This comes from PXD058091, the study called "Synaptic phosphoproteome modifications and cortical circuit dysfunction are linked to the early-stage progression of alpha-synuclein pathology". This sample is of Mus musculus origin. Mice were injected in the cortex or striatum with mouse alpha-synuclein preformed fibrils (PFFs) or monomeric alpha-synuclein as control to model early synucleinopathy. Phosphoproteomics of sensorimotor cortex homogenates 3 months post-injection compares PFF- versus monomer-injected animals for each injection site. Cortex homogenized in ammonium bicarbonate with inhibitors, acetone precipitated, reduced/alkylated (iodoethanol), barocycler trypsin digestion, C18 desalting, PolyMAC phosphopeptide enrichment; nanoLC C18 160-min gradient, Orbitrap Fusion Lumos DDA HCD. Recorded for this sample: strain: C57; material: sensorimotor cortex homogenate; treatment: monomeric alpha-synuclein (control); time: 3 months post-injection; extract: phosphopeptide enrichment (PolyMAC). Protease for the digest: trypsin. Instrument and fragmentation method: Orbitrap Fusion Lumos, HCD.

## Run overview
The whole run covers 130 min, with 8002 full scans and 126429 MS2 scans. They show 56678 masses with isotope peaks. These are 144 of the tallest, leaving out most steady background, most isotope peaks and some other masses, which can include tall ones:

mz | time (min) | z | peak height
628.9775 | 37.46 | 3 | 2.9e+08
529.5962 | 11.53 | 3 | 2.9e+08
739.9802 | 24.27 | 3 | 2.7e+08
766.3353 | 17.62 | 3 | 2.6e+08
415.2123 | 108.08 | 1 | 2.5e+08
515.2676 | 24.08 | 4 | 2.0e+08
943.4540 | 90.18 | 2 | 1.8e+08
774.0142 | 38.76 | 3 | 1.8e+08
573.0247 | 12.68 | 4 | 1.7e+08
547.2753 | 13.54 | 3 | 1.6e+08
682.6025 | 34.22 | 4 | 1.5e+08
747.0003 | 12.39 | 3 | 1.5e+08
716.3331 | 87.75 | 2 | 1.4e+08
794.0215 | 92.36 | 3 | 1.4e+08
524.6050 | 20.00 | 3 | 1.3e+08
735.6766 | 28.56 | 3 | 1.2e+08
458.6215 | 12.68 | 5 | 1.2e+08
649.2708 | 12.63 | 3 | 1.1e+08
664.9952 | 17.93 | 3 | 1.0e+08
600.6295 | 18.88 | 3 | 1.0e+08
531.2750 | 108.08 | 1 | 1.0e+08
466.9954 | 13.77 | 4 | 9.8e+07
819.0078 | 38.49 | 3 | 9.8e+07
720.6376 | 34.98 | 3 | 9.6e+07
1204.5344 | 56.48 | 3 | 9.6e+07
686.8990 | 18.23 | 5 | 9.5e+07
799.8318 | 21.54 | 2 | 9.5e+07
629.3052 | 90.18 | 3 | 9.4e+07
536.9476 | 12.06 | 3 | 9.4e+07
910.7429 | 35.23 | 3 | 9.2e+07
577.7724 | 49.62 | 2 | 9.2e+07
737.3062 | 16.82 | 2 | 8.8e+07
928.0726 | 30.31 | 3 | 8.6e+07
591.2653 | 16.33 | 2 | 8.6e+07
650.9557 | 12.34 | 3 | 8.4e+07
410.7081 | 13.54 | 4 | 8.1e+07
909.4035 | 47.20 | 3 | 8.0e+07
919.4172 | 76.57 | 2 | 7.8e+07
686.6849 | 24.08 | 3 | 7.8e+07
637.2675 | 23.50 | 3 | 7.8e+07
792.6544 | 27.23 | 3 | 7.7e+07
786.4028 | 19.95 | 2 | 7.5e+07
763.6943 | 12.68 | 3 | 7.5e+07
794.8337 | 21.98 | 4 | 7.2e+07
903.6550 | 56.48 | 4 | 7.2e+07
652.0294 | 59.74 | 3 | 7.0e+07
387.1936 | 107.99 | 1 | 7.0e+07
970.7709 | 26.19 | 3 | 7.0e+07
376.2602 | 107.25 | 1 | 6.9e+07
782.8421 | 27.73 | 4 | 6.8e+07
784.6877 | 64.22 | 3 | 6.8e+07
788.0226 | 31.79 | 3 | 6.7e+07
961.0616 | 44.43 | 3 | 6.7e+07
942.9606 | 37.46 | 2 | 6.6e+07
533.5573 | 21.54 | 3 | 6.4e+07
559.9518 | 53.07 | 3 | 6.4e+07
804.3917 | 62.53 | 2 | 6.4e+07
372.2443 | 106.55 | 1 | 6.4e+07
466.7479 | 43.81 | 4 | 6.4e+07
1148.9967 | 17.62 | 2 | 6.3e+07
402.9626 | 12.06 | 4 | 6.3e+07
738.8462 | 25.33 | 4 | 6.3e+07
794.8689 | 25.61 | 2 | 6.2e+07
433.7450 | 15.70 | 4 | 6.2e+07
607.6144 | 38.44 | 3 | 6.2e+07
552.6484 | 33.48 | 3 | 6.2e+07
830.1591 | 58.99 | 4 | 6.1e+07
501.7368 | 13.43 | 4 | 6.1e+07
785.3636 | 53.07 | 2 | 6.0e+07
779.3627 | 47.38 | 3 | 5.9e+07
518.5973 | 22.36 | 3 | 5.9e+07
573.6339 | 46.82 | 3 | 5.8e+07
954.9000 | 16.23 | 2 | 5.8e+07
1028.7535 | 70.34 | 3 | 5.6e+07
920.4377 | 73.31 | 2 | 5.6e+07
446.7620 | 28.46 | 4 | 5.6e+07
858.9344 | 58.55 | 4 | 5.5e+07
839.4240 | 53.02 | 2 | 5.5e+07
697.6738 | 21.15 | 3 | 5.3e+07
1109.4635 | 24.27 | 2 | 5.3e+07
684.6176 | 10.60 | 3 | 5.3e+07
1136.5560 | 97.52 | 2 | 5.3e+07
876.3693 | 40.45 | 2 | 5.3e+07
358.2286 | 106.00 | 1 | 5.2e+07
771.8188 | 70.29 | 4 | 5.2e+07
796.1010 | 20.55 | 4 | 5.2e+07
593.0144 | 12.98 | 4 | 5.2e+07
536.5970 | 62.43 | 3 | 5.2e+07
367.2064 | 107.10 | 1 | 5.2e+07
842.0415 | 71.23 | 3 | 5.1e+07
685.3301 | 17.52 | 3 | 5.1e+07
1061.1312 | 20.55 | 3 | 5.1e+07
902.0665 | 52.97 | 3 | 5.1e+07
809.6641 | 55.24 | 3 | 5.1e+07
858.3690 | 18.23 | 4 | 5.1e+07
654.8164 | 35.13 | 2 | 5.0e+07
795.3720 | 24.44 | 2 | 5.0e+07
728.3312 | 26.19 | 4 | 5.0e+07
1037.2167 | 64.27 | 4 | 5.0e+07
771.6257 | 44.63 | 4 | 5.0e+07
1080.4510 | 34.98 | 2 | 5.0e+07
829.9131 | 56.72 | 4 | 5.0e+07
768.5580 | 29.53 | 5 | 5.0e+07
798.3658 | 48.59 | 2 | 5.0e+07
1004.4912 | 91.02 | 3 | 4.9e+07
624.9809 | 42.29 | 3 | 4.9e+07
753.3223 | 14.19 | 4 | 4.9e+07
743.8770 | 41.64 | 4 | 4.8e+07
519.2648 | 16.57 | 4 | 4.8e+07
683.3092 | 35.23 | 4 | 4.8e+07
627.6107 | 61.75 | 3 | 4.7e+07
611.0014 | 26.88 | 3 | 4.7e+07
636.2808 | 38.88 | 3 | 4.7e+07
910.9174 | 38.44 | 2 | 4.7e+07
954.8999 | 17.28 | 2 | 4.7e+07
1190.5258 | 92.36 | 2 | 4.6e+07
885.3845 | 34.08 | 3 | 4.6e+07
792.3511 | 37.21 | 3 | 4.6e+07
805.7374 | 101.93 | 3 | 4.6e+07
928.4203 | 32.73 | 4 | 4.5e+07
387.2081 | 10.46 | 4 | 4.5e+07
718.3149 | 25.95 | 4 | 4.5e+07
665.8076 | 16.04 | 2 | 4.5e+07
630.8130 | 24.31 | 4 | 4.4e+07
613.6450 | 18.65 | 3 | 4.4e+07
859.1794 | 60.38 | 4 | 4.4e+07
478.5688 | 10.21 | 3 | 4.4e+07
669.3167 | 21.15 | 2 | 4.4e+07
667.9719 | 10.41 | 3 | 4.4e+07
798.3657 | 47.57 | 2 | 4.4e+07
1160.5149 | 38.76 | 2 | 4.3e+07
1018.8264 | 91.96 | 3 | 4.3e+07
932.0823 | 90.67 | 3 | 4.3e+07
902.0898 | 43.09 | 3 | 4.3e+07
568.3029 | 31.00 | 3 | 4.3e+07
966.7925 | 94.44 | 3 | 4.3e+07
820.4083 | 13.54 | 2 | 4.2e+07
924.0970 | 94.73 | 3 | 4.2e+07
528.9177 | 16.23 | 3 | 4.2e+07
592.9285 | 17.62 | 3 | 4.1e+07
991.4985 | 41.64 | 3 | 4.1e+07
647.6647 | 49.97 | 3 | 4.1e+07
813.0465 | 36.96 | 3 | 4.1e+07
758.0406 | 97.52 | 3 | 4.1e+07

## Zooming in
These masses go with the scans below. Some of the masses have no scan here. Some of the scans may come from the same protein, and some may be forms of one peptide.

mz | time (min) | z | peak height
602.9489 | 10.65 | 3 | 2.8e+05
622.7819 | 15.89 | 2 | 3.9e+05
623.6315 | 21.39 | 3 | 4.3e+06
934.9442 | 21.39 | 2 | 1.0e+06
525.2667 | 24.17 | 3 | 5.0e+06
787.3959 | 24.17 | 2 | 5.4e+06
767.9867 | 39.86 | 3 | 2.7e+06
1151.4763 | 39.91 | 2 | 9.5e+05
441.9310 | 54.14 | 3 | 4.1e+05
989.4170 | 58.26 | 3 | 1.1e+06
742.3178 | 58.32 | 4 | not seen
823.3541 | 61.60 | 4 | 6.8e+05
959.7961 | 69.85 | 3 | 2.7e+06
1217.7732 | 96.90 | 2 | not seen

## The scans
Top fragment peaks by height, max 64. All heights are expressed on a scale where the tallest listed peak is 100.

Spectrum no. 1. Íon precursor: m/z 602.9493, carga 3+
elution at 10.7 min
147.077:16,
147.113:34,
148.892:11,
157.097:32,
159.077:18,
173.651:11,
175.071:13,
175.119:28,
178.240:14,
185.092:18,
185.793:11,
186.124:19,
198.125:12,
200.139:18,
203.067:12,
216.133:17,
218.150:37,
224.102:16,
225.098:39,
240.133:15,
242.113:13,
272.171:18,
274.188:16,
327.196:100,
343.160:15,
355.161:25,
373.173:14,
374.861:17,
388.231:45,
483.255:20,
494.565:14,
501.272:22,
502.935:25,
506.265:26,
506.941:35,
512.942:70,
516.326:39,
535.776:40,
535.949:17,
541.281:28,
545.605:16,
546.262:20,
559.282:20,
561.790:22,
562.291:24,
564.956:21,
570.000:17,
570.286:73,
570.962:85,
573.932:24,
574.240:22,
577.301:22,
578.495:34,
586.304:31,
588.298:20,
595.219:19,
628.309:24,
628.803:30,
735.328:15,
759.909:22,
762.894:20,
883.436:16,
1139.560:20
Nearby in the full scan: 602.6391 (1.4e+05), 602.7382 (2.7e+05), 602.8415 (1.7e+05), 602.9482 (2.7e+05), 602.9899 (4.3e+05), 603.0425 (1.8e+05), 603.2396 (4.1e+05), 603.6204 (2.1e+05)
Ion assignments: 147.113 -> y1+ +K | 218.150 -> y2+ +A | 501.272 -> y5+ +PGE | 588.298 -> y6+ +S | 535.776 -> y11++ | 573.932 -> y17+++ | 185.092 -> b2+ +SP | 242.113 -> b3+ +G | 570.286 -> b6+ +EAK | 200.139 -> y2-H2O+ | 483.255 -> y5-H2O+ | 1139.560 -> y12-H3PO4+ | 762.894 -> y16-H3PO4++ | 224.102 -> b3-H2O+ | 157.097 -> a2+ | 355.161 -> int PGEA
Best hit: SPGEAKS(ph)PGEAKSPGEAK (85%)

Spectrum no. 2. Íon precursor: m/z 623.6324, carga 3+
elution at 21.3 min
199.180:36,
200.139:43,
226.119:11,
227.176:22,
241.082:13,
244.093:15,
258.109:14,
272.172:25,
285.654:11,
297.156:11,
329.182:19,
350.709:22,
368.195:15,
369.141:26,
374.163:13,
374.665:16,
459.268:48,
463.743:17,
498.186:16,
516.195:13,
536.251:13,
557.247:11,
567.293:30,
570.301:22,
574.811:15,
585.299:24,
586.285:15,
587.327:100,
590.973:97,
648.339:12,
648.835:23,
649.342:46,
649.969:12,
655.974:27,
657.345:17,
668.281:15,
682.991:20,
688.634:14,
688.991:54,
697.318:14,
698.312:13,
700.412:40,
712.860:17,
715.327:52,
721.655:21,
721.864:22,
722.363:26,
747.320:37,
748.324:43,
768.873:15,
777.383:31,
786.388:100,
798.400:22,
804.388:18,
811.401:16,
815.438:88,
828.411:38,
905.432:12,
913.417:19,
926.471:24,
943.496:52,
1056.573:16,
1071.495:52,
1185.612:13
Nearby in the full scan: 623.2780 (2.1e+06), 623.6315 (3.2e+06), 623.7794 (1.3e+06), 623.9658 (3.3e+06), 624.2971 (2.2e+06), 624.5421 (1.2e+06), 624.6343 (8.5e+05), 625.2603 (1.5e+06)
Ion assignments: 557.247 -> y4+ | 913.417 -> y7+ +DIQ | 200.139 -> b2+ +AK | 329.182 -> b3+ +E | 586.285 -> b5+ +EQ | 715.327 -> b6+ +E | 828.411 -> b7+ +L | 1071.495 -> b9+ +QD | 536.251 -> b9++ | 459.268 -> y4-H3PO4+ | 587.327 -> y5-H3PO4+ | 668.281 -> y5-NH3+ | 700.412 -> y6-H3PO4+ | 350.709 -> y6-H3PO4++ | 815.438 -> y7-H3PO4+ | 943.496 -> y8-H3PO4+ | 1056.573 -> y9-H3PO4+ | 1185.612 -> y10-H3PO4+ | 657.345 -> y11-H3PO4++ | 721.864 -> y12-H3PO4++ | 786.388 -> y13-H3PO4++ | 697.318 -> b6-H2O+ | 590.973 -> precursor-H3PO4+++ | 244.093 -> int QD | 258.109 -> int EQ | 516.195 -> int EEQE | 722.363 -> y12-H3PO4++ isotope
Best hit: AKEEQELQDIQSRS(ph)K (80%); alternatively AKEEQELQDIQS(ph)RSK (15%)
The fragments leave the site open.

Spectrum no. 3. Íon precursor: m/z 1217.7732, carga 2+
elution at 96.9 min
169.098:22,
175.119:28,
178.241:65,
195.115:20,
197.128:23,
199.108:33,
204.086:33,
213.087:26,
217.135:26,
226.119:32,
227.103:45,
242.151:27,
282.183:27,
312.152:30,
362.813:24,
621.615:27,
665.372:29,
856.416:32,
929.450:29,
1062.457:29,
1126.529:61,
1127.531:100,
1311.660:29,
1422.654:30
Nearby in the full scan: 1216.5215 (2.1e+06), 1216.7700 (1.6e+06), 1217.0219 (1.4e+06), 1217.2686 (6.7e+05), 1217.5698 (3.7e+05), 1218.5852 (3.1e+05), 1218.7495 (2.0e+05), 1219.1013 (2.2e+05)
Ion assignments: none made
Best hit: unidentified

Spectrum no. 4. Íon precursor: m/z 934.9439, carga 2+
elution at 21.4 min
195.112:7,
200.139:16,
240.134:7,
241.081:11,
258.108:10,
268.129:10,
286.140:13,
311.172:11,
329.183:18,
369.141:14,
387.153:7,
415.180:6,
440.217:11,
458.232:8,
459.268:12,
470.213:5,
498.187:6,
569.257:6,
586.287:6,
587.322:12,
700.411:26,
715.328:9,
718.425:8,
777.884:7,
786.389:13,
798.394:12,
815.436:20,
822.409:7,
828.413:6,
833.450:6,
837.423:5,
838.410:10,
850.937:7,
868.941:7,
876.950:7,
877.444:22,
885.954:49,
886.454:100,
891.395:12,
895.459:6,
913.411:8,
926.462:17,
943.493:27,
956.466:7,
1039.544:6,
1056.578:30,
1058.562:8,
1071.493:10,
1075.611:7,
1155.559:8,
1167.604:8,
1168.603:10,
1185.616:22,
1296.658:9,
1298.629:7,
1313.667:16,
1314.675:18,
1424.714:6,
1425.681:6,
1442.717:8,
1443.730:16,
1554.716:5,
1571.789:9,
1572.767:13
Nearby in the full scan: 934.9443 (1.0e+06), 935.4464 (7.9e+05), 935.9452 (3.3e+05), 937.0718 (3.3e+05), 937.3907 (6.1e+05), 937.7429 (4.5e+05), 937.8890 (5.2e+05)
Ion assignments: 470.213 -> y3+ +RS(ph)K | 798.394 -> y6+ +IQS | 913.411 -> y7+ +D | 200.139 -> b2+ +AK | 329.183 -> b3+ +E | 458.232 -> b4+ +E | 586.287 -> b5+ +Q | 715.328 -> b6+ +E | 828.413 -> b7+ +L | 956.466 -> b8+ +Q | 1071.493 -> b9+ +D | 459.268 -> y4-H3PO4+ | 587.322 -> y5-H3PO4+ | 700.411 -> y6-H3PO4+ | 815.436 -> y7-H3PO4+ | 943.493 -> y8-H3PO4+ | 1056.578 -> y9-H3PO4+ | 1185.616 -> y10-H3PO4+ | 1313.667 -> y11-H3PO4+ | 1442.717 -> y12-H3PO4+ | 1571.789 -> y13-H3PO4+ | 786.389 -> y13-H3PO4++ | 311.172 -> b3-H2O+ | 440.217 -> b4-H2O+ | 569.257 -> b5-NH3+ | 885.954 -> precursor-H3PO4++ | 258.108 -> int EQ | 369.141 -> int EEQ-H2O | 387.153 -> int EEQ | 886.454 -> precursor-H3PO4++ isotope | 1314.675 -> y11-H3PO4+ isotope
Best hit: AKEEQELQDIQSRS(ph)K (85%); alternatively AKEEQELQDIQS(ph)RSK (10%)
The fragments leave the site open.

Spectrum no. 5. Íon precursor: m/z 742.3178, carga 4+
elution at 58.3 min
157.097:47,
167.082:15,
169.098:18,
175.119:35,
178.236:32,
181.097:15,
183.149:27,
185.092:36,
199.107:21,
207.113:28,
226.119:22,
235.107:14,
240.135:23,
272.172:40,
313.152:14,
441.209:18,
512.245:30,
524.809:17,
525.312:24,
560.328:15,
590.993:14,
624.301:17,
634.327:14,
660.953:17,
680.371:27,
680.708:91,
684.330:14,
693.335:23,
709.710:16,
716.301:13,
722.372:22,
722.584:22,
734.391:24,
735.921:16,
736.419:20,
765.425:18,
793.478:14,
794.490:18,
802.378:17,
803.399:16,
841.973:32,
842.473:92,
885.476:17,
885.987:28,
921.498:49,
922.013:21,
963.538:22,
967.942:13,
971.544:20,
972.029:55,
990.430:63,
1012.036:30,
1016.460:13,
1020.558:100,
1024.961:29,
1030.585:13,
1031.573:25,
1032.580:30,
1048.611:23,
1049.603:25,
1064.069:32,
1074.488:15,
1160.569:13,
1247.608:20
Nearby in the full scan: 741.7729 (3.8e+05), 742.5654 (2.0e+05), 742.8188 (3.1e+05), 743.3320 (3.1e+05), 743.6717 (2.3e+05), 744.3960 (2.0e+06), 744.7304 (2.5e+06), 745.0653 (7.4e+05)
Ion assignments: 175.119 -> y1+ +R | 802.378 -> y6+ | 1160.569 -> y10+ | 1247.608 -> y11+ +S | 624.301 -> y11++ | 990.430 -> y17++ | 169.098 -> b2+ +AP | 441.209 -> b5+ +QSG | 512.245 -> b6+ +A | 722.372 -> b8+ +PL | 684.330 -> y12-NH3++
Best hit: APQSGAPLPS(ph)S(ph)GNEQHSSASIFEHVDR isolated at M+1 (45%); alternatively APQSGAPLPS(ph)S(ph)GN(deam)EQHSSASIFEHVDR (30%); alternatively APQSGAPLPS(ph)S(ph)GNEQ(deam)HSSASIFEHVDR (5%)
The extra dalton could be deamidation or an isotope peak.

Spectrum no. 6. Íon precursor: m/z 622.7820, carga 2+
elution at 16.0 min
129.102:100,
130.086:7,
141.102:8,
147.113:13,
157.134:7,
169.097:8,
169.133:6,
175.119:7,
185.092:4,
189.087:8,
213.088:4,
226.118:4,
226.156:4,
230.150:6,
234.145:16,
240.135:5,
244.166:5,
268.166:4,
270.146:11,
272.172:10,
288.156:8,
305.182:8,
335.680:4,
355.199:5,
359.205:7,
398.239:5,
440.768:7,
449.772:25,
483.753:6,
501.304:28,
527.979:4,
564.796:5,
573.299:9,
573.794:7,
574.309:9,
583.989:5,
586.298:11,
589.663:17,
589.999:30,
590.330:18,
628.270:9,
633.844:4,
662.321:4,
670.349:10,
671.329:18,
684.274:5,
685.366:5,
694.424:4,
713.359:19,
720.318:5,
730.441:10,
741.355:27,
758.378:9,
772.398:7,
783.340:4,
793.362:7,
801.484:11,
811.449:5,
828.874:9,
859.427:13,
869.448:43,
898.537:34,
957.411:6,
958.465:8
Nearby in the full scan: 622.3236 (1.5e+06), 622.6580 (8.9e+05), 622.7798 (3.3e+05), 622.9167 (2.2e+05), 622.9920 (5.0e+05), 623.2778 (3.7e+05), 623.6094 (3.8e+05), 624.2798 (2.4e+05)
Ion assignments: 175.119 -> y1+ +R | 359.205 -> y3+ +PS | 684.274 -> y6+ +SAS(ph) | 783.340 -> y7+ +V | 957.411 -> y9+ +SS | 189.087 -> b2+ +TS | 288.156 -> b3+ +V | 586.298 -> y6-H3PO4+ | 685.366 -> y7-H3PO4+ | 772.398 -> y8-H3PO4+ | 859.427 -> y9-H3PO4+ | 270.146 -> b3-H2O+ | 573.794 -> precursor-H3PO4++
Best hit: TSVSSVSAS(ph)PSR (65%); alternatively TSVSSVS(ph)ASPSR (25%)
The fragments leave the site open.

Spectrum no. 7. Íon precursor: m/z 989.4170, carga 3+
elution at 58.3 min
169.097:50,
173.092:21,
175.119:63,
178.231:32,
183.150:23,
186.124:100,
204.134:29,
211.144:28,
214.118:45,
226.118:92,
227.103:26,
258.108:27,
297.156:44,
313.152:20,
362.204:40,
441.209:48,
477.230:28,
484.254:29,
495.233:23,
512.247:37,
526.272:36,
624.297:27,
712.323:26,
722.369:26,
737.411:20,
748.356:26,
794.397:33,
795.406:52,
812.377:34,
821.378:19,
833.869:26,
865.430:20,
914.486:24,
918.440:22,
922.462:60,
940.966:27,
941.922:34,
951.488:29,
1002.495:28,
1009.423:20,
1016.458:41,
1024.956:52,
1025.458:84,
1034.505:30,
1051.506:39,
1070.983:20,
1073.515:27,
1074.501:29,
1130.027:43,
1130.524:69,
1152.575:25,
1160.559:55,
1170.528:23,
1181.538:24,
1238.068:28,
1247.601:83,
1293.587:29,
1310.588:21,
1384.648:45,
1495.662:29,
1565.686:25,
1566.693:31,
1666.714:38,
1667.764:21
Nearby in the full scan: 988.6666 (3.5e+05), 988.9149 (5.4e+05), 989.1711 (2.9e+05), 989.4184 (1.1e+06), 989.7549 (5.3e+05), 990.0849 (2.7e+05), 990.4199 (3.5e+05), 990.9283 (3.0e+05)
Ion assignments: 175.119 -> y1+ +R | 526.272 -> y4+ +HVD | 1002.495 -> y8+ | 1160.559 -> y10+ +SA | 1247.601 -> y11+ +S | 624.297 -> y11++ | 1384.648 -> y12+ +H | 821.378 -> y14++ +EQ | 169.097 -> b2+ +AP | 297.156 -> b3+ +Q | 441.209 -> b5+ +SG | 512.247 -> b6+ +A | 722.369 -> b8+ +PL | 748.356 -> y13-NH3++ | 812.377 -> y14-H2O++ | 941.922 -> y17-H3PO4++ | 226.118 -> int GAP | 313.152 -> int PQS | 477.230 -> int SIFE
Best hit: APQSGAPLPS(ph)S(ph)GN(deam)EQHSSASIFEHVDR (85%)

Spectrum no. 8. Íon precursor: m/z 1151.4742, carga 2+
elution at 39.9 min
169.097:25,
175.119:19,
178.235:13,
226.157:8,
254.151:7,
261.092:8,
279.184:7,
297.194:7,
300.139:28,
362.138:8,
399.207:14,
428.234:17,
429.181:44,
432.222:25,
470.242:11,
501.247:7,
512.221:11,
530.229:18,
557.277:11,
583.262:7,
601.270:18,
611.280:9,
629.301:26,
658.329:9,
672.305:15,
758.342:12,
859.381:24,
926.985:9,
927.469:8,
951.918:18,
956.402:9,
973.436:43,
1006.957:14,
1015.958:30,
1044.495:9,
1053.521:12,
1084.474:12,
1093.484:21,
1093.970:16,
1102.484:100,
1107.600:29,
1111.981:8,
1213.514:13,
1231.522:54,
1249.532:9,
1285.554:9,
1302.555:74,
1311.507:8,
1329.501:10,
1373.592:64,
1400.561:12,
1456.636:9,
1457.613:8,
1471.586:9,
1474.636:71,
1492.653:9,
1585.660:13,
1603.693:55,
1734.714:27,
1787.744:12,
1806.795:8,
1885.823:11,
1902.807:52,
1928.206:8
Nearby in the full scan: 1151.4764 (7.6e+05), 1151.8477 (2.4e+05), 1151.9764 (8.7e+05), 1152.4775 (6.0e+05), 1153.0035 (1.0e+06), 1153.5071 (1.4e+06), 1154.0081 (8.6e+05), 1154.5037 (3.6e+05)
Ion assignments: 175.119 -> y1+ +R | 432.222 -> y3+ +QE | 1329.501 -> y10+ | 1471.586 -> y12+ +AA | 399.207 -> b3+ +(ac)-MKP | 470.242 -> b4+ +A | 973.436 -> b9+ | 1102.484 -> b10+ +E | 1231.522 -> b11+ +E | 501.247 -> y4-H3PO4+ | 629.301 -> y5-H3PO4+ | 758.342 -> y6-H3PO4+ | 859.381 -> y7-H3PO4+ | 1311.507 -> y10-H2O+ | 1302.555 -> y11-H3PO4+ | 1373.592 -> y12-H3PO4+ | 1474.636 -> y13-H3PO4+ | 1603.693 -> y14-H3PO4+ | 1734.714 -> y15-H3PO4+ | 1902.807 -> y17-H3PO4+ | 951.918 -> y17-H3PO4++ | 1015.958 -> y18-H3PO4++ | 583.262 -> b5-H2O+ | 1084.474 -> b10-H2O+ | 1213.514 -> b11-H2O+ | 169.097 -> int PA | 226.157 -> int KP | 261.092 -> int ME | 297.194 -> int KPA | 300.139 -> int PAM | 362.138 -> int MET | 428.234 -> int KPAM | 429.181 -> int PAME | 530.229 -> int PAMET
Best hit: (ac)-MKPAMETAAEENTEQS(ph)QER (98%)

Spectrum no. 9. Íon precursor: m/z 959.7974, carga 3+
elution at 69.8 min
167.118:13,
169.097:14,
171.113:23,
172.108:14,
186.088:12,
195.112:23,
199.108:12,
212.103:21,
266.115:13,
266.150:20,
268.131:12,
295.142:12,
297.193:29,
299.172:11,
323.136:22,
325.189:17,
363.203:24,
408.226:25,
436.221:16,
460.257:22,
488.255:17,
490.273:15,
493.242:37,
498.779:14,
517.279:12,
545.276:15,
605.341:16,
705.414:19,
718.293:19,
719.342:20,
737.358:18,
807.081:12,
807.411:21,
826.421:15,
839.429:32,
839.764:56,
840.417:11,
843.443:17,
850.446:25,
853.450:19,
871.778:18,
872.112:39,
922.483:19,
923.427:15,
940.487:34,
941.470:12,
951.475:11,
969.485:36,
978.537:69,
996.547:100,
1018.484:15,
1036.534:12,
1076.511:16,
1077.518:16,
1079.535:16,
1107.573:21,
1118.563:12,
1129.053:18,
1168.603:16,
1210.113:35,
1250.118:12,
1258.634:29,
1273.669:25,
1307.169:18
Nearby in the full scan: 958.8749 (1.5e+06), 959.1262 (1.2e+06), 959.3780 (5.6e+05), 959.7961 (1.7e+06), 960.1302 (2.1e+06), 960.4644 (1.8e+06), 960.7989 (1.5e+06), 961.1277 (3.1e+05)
Ion assignments: 705.414 -> y7+ | 996.547 -> y10+ +PGH | 498.779 -> y10++ | 171.113 -> b2+ +GL | 299.172 -> b3+ +Q | 843.443 -> b9+ | 940.487 -> b10+ +P | 978.537 -> y10-H2O+ | 1107.573 -> y11-NH3+ | 436.221 -> b5-NH3+ | 493.242 -> b6-NH3+ | 605.341 -> b7-H2O+ | 922.483 -> b10-H2O+ | 212.103 -> int GPG | 325.189 -> int GPGL
Best hit: GLQGPGLGYPTSS(ph)TEDLQPGHSSASLIK (25%); alternatively GLQGPGLGYPTSST(ph)EDLQPGHSSASLIK (20%); alternatively GLQGPGLGYPTS(ph)STEDLQPGHSSASLIK (5%)
The fragments leave the site open.

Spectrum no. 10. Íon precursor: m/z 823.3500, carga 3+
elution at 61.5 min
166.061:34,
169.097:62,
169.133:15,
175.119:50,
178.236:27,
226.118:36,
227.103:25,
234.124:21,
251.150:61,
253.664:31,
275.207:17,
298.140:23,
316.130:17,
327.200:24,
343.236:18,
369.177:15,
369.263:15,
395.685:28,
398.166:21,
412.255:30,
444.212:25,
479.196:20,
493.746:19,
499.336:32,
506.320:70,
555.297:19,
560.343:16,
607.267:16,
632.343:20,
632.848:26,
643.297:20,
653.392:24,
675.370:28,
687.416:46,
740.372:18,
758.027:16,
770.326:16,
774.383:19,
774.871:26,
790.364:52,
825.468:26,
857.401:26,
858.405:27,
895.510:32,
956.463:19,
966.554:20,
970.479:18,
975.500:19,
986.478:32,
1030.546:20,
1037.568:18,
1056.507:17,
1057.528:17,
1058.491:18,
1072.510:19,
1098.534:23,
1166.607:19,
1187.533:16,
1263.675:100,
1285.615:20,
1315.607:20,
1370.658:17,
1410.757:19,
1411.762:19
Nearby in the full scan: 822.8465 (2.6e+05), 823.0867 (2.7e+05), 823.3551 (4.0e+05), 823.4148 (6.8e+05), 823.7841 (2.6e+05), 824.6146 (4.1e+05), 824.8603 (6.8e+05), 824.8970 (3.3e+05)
Ion assignments: 175.119 -> y1+ +R | 643.297 -> b5+ | 790.364 -> b6+ +F | 395.685 -> b6++ | 444.212 -> b7++ +P | 986.478 -> b8+ +V | 493.746 -> b8++ | 1315.607 -> b11+ +VDD
Best hit: RGHYEFPVVDDLS(ph)S(ph)GDTKER isolated at M+1 (50%); alternatively RGHYEFPVVDDLS(ph)SGDT(ph)KER isolated at M+1 (20%)
The fragments leave the site open.

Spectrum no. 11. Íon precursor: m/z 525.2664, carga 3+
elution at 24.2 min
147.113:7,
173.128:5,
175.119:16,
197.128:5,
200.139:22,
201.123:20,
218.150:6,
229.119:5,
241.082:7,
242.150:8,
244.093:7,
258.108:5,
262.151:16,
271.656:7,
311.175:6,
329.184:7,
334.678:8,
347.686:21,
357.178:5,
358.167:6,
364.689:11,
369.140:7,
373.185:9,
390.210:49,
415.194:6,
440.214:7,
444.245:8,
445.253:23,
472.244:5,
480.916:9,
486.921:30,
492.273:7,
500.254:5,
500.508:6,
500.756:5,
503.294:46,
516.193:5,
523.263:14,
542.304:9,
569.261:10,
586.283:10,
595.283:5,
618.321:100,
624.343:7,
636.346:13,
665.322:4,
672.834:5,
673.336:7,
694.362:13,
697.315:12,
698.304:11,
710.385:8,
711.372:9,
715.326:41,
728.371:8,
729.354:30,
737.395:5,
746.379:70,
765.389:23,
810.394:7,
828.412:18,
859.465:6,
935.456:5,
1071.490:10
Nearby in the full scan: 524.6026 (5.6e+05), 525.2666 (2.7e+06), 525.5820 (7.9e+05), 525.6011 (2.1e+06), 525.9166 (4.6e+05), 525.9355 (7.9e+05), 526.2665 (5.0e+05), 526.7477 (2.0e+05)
Compared with scan 4, this peptide measures about 295.10 Da lighter. The peaks in common include scan 4's b2+, b3+, b5+, b6+, b7+ and b9+. Moved by the same mass: scan 4's y3+ to 175.119 (y1+ here), y6+ to 503.294 (y4+ here), y7+ to 618.321 (y5+ here).
Ion assignments: 175.119 -> y1+ +R | 262.151 -> y2+ +S | 390.210 -> y3+ +Q | 503.294 -> y4+ +I | 618.321 -> y5+ +D | 746.379 -> y6+ +Q | 859.465 -> y7+ +L | 200.139 -> b2+ +AK | 329.184 -> b3+ +E | 586.283 -> b5+ +EQ | 715.326 -> b6+ +E | 358.167 -> b6++ | 828.412 -> b7+ +L | 1071.490 -> b9+ +QD | 373.185 -> y3-NH3+ | 728.371 -> y6-H2O+ | 729.354 -> y6-NH3+ | 364.689 -> y6-H2O++ | 311.175 -> b3-H2O+ | 440.214 -> b4-H2O+ | 569.261 -> b5-NH3+ | 697.315 -> b6-H2O+ | 698.304 -> b6-NH3+ | 810.394 -> b7-H2O+ | 201.123 -> int DI-CO | 229.119 -> int DI | 242.150 -> int LQ | 244.093 -> int QD | 258.108 -> int EQ | 357.178 -> int LQD | 516.193 -> int EEQE
Best hit: AKEEQELQDIQSR (99%)

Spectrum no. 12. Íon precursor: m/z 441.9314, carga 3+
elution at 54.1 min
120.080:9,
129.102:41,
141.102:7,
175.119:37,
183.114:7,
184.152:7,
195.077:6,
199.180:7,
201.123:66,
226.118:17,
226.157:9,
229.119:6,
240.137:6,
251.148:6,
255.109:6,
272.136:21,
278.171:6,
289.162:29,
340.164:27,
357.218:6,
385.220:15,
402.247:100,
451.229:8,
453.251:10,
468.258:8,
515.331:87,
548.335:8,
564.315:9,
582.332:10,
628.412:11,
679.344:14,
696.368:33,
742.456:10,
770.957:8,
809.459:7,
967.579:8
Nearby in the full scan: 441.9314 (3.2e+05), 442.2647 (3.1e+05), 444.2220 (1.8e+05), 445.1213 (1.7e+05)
Ion assignments: 175.119 -> y1+ +R | 289.162 -> y2+ +N | 402.247 -> y3+ +I | 515.331 -> y4+ +L | 628.412 -> y5+ +L | 742.456 -> y6+ +N | 967.579 -> y8+ +PQ | 548.335 -> y9++ +K | 229.119 -> b2+ +DL | 357.218 -> b3+ +K | 582.332 -> b5+ +PQ | 696.368 -> b6+ +N | 809.459 -> b7+ +L | 272.136 -> y2-NH3+ | 385.220 -> y3-NH3+ | 564.315 -> b5-H2O+ | 679.344 -> b6-NH3+ | 453.251 -> b8-NH3++ | 201.123 -> a2+ | 226.118 -> int PQ | 226.157 -> int KP | 340.164 -> int PQN | 468.258 -> int KPQN
Best hit: DLKPQNLLINR (99%)

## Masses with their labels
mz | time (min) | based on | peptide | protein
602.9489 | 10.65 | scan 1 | SPGEAKS(ph)PGEAKSPGEAK | Nefh
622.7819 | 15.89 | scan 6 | TSVSSVSAS(ph)PSR (site uncertain) | Nefh
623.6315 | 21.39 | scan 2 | AKEEQELQDIQSRS(ph)K (site uncertain) | Gpm6b
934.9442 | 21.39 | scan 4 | AKEEQELQDIQSRS(ph)K (site uncertain) | Gpm6b
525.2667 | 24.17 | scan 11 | AKEEQELQDIQSR | Gpm6b
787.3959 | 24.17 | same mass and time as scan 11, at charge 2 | AKEEQELQDIQSR | Gpm6b
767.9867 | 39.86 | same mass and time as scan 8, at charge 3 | (ac)-MKPAMETAAEENTEQS(ph)QER | Gpm6b
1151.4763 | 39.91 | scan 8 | (ac)-MKPAMETAAEENTEQS(ph)QER | Gpm6b
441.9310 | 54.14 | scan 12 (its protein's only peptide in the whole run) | DLKPQNLLINR | Cdk5 (rests on one peptide)
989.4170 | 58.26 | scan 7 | APQSGAPLPS(ph)S(ph)GN(deam)EQHSSASIFEHVDR | Kiaa1549
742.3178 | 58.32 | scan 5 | APQSGAPLPS(ph)S(ph)GNEQHSSASIFEHVDR isolated at M+1 (only a guess) | Kiaa1549, if the peptide is right
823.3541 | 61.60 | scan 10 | RGHYEFPVVDDLS(ph)S(ph)GDTKER isolated at M+1 (only a guess) | Kiaa1549, if the peptide is right
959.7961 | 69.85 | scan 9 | GLQGPGLGYPTSS(ph)TEDLQPGHSSASLIK (only a guess) | Kiaa1549, if the peptide is right
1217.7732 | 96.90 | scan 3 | unknown | -

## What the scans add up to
- Scans 1 and 6: 2 peptides of Neurofilament heavy polypeptide (Nefh, P19246). These scans cover residues 53-64 and 541-558 of its 1090 residues.
- Scans 2, 4, 8 and 11: 3 peptides of Neuronal membrane glycoprotein M6-b (Gpm6b, P35803). These scans cover residues 1-19 and 307-321 of its 328 residues.